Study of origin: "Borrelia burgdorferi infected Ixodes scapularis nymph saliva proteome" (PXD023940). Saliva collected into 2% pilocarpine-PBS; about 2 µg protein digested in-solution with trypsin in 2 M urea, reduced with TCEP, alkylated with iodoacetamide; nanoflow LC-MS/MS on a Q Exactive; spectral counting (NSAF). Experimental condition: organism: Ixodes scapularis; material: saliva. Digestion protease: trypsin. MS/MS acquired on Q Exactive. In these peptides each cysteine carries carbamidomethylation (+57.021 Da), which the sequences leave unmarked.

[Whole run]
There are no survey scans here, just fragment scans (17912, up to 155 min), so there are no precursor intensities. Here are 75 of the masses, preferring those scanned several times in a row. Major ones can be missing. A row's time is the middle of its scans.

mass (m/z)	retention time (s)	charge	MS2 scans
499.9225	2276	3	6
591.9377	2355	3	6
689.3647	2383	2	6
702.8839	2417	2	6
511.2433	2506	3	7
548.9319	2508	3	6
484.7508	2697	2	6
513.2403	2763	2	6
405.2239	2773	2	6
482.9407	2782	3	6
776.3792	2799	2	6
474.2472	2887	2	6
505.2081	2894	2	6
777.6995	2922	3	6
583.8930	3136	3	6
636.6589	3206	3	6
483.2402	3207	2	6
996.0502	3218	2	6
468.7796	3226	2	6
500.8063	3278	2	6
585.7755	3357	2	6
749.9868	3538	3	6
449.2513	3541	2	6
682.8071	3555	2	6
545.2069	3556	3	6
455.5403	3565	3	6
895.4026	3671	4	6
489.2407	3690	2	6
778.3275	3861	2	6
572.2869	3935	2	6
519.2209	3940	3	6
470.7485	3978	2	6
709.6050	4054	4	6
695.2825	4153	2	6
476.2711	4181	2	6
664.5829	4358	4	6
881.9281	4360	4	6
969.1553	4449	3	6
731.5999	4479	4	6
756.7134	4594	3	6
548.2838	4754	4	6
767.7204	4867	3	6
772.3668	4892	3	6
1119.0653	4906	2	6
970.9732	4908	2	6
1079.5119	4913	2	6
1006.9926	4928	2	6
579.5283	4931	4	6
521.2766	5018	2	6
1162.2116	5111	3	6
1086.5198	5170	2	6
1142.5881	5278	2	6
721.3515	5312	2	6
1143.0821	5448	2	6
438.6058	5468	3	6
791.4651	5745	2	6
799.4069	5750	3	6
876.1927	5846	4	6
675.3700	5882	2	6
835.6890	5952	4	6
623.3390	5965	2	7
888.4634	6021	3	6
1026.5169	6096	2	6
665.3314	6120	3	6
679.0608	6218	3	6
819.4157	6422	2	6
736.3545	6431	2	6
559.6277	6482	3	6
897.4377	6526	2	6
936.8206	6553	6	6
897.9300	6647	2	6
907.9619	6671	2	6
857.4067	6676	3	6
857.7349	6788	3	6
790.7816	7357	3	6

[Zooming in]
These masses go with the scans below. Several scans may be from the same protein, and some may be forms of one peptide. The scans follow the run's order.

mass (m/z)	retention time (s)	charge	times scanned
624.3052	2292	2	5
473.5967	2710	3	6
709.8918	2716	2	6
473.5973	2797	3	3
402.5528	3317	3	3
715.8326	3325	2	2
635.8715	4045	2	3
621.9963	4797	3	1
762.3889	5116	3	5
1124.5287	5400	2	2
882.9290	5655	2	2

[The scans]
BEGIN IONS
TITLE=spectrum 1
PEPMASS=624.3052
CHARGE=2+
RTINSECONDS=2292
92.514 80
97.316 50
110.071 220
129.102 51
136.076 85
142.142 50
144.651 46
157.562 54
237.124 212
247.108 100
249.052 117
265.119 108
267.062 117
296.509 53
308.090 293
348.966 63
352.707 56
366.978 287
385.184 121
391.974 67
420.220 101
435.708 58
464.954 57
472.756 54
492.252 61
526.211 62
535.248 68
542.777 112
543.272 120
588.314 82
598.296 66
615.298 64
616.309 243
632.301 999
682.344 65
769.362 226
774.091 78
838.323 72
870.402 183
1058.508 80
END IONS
Fragment matches: 110.071 Imm-H, 136.076 Imm-Y, 237.124 a2, 247.108 b2-18, 265.119 b2, 385.184 y7(2+), 420.220 y4, 435.708 y8(2+), 492.252 y9(2+), 535.248 y5, 542.777 y10(2+), 588.314 a5, 598.296 b5-18, 615.298 p-18(2+), 616.309 b5, 632.301 y6, 769.362 y7, 870.402 y8
Plausible peptides:
#1 YTLTHPDGTSR (confident, 99%)

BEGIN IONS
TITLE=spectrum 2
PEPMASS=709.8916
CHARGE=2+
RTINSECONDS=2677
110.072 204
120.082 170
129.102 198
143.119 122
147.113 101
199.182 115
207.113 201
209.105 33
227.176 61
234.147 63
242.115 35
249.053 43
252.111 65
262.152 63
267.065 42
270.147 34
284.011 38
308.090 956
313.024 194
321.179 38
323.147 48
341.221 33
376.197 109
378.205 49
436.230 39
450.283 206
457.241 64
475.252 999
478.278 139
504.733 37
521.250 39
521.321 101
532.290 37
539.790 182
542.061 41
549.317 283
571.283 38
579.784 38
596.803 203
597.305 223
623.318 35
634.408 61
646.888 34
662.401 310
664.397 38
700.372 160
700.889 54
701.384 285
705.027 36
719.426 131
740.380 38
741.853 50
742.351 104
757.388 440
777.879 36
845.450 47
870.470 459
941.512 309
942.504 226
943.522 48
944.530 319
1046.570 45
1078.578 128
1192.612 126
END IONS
Fragment matches: 110.072 Imm-H, 129.102 y1-18, 147.113 y1, 199.182 a2, 227.176 b2, 242.115 internal PGS, 323.147 internal NHA, 341.221 b3, 436.230 internal LNHA, 450.283 a4, 457.241 b9-17(2+), 478.278 b4, 521.321 a5, 532.290 b5-17, 539.790 y11(2+), 549.317 b5, 596.803 y12(2+), 597.305 y12(2+)+i, 700.889 p-18(2+), 701.384 p-17(2+), 870.470 y9, 941.512 y10, 1078.578 y11, 1192.612 y12
Plausible peptides:
#1 LLNHAVGPQPGSTK (tentative, 40%)

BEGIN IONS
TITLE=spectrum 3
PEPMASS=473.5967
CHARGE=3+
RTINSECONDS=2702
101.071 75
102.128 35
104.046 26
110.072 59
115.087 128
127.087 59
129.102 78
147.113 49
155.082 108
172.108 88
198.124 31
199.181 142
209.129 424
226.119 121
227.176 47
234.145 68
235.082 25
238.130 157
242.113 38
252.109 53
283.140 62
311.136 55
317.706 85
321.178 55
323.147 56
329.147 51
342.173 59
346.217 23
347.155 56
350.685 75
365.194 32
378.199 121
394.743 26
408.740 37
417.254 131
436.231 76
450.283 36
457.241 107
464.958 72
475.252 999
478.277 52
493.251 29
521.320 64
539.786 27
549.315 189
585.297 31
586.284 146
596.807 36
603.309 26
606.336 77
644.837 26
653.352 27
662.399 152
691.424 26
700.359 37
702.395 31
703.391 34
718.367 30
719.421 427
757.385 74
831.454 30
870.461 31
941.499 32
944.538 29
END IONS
Fragment matches: 101.071 Imm-Q, 110.072 Imm-H, 129.102 y1-18, 147.113 y1, 199.181 a2, 227.176 b2, 450.283 a4, 478.277 b4, 521.320 a5, 539.786 y11(2+), 549.315 b5, 596.807 y12(2+), 644.837 y13-17(2+), 653.352 y13(2+), 870.461 y9, 941.499 y10
Plausible peptides:
#1 LLNHAVGPQPGSTK (tentative, 40%)

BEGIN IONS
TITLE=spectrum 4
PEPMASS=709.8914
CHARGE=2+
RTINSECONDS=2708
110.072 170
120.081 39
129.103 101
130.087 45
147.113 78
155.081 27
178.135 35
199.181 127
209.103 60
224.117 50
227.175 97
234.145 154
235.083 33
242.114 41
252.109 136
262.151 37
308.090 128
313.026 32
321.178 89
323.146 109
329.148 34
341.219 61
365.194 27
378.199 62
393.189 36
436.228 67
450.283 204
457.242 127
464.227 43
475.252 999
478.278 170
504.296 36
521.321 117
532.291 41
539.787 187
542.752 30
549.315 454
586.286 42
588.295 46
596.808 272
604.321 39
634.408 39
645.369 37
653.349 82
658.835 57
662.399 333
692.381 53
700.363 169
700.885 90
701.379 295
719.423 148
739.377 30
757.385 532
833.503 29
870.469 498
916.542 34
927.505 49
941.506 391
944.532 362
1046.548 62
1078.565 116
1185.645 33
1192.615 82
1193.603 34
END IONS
Fragment matches: 110.072 Imm-H, 129.103 y1-18, 130.087 y1-17, 147.113 y1, 155.081 internal GP, 199.181 a2, 209.103 internal HA, 227.175 b2, 242.114 internal PGS, 252.109 internal NH, 323.146 internal NHA, 341.219 b3, 365.194 internal LNH, 436.228 internal LNHA, 450.283 a4, 478.278 b4, 521.321 a5, 532.291 b5-17, 539.787 y11(2+), 549.315 b5, 588.295 y12-17(2+), 596.808 y12(2+), 653.349 y13(2+), 700.885 p-18(2+), 701.379 p-17(2+), 870.469 y9, 941.506 y10, 1078.565 y11, 1192.615 y12
Plausible peptides:
#1 LLNHAVGPQPGSTK (tentative, 40%)

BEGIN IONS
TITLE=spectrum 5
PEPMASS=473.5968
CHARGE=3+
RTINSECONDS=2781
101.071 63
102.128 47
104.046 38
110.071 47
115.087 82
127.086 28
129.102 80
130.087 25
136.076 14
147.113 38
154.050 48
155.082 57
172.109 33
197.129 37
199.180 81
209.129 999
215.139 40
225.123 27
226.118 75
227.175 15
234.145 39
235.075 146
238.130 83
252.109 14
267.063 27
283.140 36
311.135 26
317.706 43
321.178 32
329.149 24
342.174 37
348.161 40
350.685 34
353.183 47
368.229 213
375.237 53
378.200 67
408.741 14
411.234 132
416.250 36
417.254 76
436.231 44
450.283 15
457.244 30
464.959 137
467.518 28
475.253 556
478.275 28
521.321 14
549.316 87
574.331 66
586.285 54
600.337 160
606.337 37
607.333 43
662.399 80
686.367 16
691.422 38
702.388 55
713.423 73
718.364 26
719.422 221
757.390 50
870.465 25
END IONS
Fragment matches: 101.071 Imm-Q, 110.071 Imm-H, 129.102 y1-18, 130.087 y1-17, 147.113 y1, 199.180 a2, 227.175 b2, 450.283 a4, 457.244 b9-17(2+), 478.275 b4, 521.321 a5, 549.316 b5, 870.465 y9
Plausible peptides:
#1 LLNHAVGPQPGSTK (doubtful, 30%)

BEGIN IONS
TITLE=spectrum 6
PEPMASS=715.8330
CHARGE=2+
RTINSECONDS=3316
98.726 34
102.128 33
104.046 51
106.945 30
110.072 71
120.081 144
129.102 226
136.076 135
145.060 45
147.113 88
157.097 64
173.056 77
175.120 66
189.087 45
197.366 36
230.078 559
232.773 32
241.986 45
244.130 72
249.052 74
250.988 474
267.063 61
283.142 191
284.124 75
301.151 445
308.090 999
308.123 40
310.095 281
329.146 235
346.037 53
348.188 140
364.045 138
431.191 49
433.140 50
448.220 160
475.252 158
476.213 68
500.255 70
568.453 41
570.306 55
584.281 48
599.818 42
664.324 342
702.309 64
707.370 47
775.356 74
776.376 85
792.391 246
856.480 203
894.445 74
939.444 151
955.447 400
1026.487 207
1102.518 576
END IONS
Fragment matches: 120.081 Imm-F, 129.102 y1-18, 136.076 Imm-Y, 145.060 a2, 147.113 y1, 173.056 b2, 230.078 b3, 244.130 y3-17, 301.151 a4, 329.146 b4, 348.188 y4, 448.220 a5, 476.213 b5, 664.324 y7, 775.356 y8-17, 792.391 y8, 955.447 y9, 1102.518 y10
Plausible peptides:
#1 N(+0.98)GGVFYQSTQSGGK (confident, 98%)

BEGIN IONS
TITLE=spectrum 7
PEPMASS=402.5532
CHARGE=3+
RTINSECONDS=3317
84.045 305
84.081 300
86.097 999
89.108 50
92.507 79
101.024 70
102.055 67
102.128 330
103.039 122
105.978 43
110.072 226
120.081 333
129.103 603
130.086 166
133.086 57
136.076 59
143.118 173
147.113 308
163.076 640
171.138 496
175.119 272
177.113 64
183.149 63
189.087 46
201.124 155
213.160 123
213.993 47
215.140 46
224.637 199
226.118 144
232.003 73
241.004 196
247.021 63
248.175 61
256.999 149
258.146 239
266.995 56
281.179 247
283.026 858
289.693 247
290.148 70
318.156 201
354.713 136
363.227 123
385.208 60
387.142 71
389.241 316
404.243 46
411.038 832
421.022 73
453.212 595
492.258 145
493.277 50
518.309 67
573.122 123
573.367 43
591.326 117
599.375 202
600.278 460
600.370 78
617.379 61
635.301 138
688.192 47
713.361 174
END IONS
Fragment matches: no ion series assigned
Plausible peptides: unknown

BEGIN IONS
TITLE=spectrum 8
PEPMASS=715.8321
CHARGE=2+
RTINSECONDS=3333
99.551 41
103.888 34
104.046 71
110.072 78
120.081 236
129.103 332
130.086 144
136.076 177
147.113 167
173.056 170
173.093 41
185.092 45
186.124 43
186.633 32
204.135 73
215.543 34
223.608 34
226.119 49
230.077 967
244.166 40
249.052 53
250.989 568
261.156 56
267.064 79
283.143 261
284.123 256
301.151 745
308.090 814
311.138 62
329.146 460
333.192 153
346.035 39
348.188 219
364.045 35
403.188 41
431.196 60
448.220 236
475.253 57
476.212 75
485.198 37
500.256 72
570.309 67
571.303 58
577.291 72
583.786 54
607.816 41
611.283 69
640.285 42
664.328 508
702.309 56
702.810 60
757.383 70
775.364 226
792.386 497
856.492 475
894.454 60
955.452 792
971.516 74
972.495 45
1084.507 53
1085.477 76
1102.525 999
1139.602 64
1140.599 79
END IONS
Same precursor as scan 6 and at about the same time. The peaks in common include scan 6's b4, b5, y1, y4, y7, y8, y9 and y10.
Fragment matches: 120.081 Imm-F, 129.103 y1-18, 130.086 y1-17, 136.076 Imm-Y, 147.113 y1, 173.056 b2, 186.124 y2-18, 204.135 y2, 230.077 b3, 261.156 y3, 301.151 a4, 311.138 b4-18, 329.146 b4, 348.188 y4, 448.220 a5, 476.212 b5, 577.291 y6, 664.328 y7, 775.364 y8-17, 792.386 y8, 955.452 y9, 1084.507 y10-18, 1085.477 y10-17, 1102.525 y10
Plausible peptides:
#1 N(+0.98)GGVFYQSTQSGGK (confident, 98%)

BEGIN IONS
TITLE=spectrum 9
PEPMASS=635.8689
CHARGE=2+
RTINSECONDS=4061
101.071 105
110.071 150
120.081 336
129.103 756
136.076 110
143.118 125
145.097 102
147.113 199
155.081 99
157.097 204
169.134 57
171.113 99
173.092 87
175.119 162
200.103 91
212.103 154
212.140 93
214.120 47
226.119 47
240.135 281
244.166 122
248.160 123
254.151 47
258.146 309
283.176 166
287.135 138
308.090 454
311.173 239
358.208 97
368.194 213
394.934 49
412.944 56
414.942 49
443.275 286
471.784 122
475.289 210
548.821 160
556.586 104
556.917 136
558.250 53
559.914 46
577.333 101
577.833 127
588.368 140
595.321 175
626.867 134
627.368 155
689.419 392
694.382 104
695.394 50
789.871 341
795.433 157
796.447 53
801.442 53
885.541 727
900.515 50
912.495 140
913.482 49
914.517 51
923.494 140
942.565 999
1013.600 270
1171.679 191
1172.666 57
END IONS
Fragment matches: 129.103 a2, 143.118 internal LG-28, 145.097 internal TA-28, 147.113 y1, 155.081 internal GP, 157.097 b2, 171.113 internal LG, 173.092 internal TA, 226.119 internal AGP, 240.135 b3-18, 248.160 y2, 254.151 internal GPV, 258.146 b3, 287.135 internal GTAG, 311.173 b4-18, 368.194 b5-18, 443.275 y9(2+), 471.784 y10(2+), 475.289 y5, 548.821 y12-18(2+), 577.333 y13-18(2+), 577.833 y13-17(2+), 588.368 y6, 626.867 p-18(2+), 627.368 p-17(2+), 689.419 y7, 796.447 b9, 885.541 y9, 942.565 y10, 1013.600 y11, 1171.679 y13
Plausible peptides:
#1 VGTAGPVTLGGLTK (fairly confident, 90%)

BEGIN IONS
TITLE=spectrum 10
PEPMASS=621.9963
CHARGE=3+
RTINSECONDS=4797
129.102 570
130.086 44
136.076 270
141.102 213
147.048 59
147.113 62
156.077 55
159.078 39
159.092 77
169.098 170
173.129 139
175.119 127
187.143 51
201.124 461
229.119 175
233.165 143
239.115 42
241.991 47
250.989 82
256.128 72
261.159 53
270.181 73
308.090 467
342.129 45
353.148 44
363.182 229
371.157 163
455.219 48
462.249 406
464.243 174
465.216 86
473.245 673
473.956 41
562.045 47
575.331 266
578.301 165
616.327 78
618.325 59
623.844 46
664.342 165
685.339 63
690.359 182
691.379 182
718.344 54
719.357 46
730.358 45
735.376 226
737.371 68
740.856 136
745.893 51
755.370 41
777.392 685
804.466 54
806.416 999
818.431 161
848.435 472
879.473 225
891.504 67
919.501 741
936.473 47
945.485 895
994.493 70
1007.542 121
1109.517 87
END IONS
Fragment matches: 141.102 internal PA-28, 159.078 internal AS, 169.098 internal PA, 175.119 y1, 201.124 a2, 229.119 b2, 256.128 internal PAS, 270.181 internal IVG, 363.182 y3, 371.157 internal PASD, 462.249 y4, 464.243 y9-18(2+), 473.245 y9(2+), 575.331 y5, 616.327 p-17(3+), 664.342 b6, 690.359 y6, 735.376 b7, 777.392 y7, 806.416 b8, 818.431 y16(2+), 848.435 y8, 891.504 a9, 919.501 b9, 945.485 y9
Plausible peptides:
#1 DLLANHAAIPASDIVGMR (confident, 99%)

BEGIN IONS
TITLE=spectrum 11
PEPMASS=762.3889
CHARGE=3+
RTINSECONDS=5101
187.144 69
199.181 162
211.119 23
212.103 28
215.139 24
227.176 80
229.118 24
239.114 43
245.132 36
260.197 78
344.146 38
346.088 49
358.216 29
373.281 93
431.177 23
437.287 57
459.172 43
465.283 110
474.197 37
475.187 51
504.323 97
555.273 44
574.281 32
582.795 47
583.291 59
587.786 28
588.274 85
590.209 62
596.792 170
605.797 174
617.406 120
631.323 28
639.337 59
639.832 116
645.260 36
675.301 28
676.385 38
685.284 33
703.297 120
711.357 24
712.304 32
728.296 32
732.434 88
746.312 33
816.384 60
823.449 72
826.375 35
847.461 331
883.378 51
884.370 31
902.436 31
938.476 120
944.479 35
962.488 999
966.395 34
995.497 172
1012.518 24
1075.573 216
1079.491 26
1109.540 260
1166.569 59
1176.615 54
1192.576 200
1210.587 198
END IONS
Fragment matches: no ion series assigned
Plausible peptides: no confident match

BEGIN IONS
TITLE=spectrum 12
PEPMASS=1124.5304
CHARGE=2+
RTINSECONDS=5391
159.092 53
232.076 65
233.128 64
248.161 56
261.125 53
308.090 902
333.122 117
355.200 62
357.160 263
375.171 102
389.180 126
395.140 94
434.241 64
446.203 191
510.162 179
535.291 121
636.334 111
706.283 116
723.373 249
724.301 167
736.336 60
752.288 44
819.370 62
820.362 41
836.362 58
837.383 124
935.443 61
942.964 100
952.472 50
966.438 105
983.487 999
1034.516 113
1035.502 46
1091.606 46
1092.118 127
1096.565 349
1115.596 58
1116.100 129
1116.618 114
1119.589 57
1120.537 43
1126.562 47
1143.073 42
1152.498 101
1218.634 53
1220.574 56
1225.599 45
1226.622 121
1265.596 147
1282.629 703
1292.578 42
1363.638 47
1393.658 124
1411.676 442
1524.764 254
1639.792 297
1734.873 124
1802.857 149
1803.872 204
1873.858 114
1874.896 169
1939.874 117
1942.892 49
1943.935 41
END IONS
Fragment matches: 159.092 Imm-W, 232.076 internal CA, 233.128 internal PY-28, 248.161 y2, 261.125 internal PY, 333.122 internal TCA, 357.160 b3-18, 375.171 b3, 389.180 internal TTW, 395.140 internal CAY, 434.241 y3, 446.203 b4, 535.291 y4, 636.334 y5, 706.283 b6-18, 723.373 y6, 724.301 b6, 736.336 internal PYSTTW, 819.370 b7-18, 837.383 b7, 966.438 b8, 983.487 y8, 1096.565 y9, 1152.498 b10, 1225.599 y10, 1265.596 b11, 1282.629 y11, 1393.658 y12-18, 1411.676 y12, 1524.764 y13, 1639.792 y14, 1802.857 y15, 1803.872 y15+i, 1873.858 y16
Plausible peptides:
#1 LTCAYDLEGELPYSTTWTK (confident, 99%)

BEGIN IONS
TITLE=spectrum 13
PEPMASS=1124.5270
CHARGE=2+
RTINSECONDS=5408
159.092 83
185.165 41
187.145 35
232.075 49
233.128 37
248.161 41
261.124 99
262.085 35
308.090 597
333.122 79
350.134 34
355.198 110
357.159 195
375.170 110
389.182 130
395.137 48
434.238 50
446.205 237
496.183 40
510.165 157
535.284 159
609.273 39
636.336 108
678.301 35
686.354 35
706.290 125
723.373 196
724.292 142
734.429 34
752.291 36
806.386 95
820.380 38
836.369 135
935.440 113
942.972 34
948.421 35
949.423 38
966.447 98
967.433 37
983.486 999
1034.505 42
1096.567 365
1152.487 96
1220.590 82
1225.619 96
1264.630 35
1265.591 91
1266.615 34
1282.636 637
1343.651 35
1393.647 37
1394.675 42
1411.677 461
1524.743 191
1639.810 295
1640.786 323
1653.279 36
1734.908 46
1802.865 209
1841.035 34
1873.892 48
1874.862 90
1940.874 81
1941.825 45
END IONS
Same precursor as scan 12 and at about the same time. Recurring here: scan 12's y9, y10, y11, y12, y13, y14, y15 and y16.
Fragment matches: 159.092 Imm-W, 187.145 a2, 232.075 internal CA, 233.128 internal PY-28, 248.161 y2, 261.124 internal PY, 262.085 internal TC, 333.122 internal TCA, 350.134 internal AYD, 357.159 b3-18, 375.170 b3, 389.182 internal TTW, 395.137 internal CAY, 434.238 y3, 446.205 b4, 496.183 internal TCAY, 510.165 internal CAYD, 535.284 y4, 609.273 b5, 636.336 y5, 706.290 b6-18, 723.373 y6, 724.292 b6, 820.380 y14(2+), 948.421 b8-18, 949.423 b8-18+i, 966.447 y8-17, 983.486 y8, 1096.567 y9, 1152.487 b10, 1225.619 y10, 1264.630 y11-18, 1265.591 b11, 1282.636 y11, 1393.647 y12-18, 1394.675 y12-17, 1411.677 y12, 1524.743 y13, 1639.810 y14, 1802.865 y15, 1873.892 y16
Plausible peptides:
#1 LTCAYDLEGELPYSTTWTK (confident, 99%)

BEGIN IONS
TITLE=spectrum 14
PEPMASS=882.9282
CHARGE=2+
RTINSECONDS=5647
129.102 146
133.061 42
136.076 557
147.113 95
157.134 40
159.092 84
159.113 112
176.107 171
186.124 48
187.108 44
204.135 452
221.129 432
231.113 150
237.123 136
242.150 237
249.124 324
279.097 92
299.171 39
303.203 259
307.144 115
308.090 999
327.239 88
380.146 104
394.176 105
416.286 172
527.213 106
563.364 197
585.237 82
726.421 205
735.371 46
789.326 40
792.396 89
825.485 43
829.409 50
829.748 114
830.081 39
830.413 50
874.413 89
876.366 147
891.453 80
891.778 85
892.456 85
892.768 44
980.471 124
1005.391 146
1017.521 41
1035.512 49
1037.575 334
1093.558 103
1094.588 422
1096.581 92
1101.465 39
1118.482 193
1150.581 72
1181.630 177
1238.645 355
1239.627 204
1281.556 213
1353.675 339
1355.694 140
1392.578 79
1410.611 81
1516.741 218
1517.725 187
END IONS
Fragment matches: 129.102 y1-18, 136.076 Imm-Y, 147.113 y1, 186.124 y2-18, 187.108 y2-17, 204.135 y2, 221.129 a2, 231.113 b2-18, 249.124 b2, 279.097 internal YD, 303.203 y3, 380.146 internal TYD, 394.176 b3-18, 416.286 y4, 527.213 b4, 563.364 y5, 726.421 y6, 735.371 internal PDVYFL, 825.485 y7, 874.413 p-17(2+), 1037.575 y9, 1094.588 y10, 1181.630 y11, 1238.645 y12, 1353.675 y13, 1516.741 y14
Plausible peptides:
#1 FTYDGSGPDVYFLVGK (confident, 99%)

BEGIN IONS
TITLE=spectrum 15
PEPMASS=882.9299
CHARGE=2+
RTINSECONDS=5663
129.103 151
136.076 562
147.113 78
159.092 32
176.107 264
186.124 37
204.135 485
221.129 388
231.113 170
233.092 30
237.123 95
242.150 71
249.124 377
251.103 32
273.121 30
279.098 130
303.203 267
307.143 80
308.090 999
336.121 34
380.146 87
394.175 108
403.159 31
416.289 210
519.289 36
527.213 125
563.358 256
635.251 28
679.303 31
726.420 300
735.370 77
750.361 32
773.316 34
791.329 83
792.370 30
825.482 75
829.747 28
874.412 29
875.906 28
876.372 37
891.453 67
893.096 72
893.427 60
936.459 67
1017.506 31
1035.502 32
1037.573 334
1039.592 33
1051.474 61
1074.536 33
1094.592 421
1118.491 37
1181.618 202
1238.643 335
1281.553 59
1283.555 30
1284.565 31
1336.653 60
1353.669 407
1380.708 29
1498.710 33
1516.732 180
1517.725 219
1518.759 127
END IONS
Same precursor as scan 14 and at about the same time. The peaks in common include that scan's y6, y7, y9, y10, y11, y12, y13 and y14.
Fragment matches: 129.103 y1-18, 136.076 Imm-Y, 147.113 y1, 186.124 y2-18, 204.135 y2, 221.129 a2, 231.113 b2-18, 249.124 b2, 251.103 internal YD-28, 279.098 internal YD, 303.203 y3, 336.121 internal YDG, 380.146 internal TYD, 394.175 b3-18, 416.289 y4, 519.289 y9(2+), 527.213 b4, 563.358 y5, 726.420 y6, 735.370 internal PDVYFL, 750.361 y14-17(2+), 825.482 y7, 874.412 p-17(2+), 1037.573 y9, 1094.592 y10, 1181.618 y11, 1238.643 y12, 1336.653 y13-17, 1353.669 y13, 1498.710 y14-18, 1516.732 y14, 1517.725 y14+i
Plausible peptides:
#1 FTYDGSGPDVYFLVGK (confident, 99%)

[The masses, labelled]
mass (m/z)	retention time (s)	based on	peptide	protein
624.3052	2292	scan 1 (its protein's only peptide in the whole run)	YTLTHPDGTSR	Cuticular protein, putative (B7PA48) (rests on one peptide)
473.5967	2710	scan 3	LLNHAVGPQPGSTK (only a guess)	-
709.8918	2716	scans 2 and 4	LLNHAVGPQPGSTK (only a guess)	-
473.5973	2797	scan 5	LLNHAVGPQPGSTK (only a guess)	-
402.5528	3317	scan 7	unknown	-
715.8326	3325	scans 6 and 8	N(+0.98)GGVFYQSTQSGGK	Beat protein, putative (B7PNM4)
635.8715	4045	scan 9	VGTAGPVTLGGLTK	DM13 domain-containing protein (B7PRR8)
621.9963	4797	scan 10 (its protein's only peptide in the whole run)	DLLANHAAIPASDIVGMR	Putative peritrophic membrane chitin binding protein (A0A4D5RQ91) (rests on one peptide)
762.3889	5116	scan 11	unknown	-
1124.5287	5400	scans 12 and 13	LTCAYDLEGELPYSTTWTK	Beat protein, putative (B7PNM4)
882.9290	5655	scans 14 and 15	FTYDGSGPDVYFLVGK	DM13 domain-containing protein (B7PRR8)

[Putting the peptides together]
- Scans 6, 8, 12 and 13: 2 peptides of Beat protein, putative (IscW_ISCW006655, B7PNM4). These scans cover residues 45-77 of its 242 residues.
- Scans 9, 14 and 15: 2 peptides of DM13 domain-containing protein (8030398, B7PRR8). These scans cover residues 55-68 and 91-106 of its 177 residues.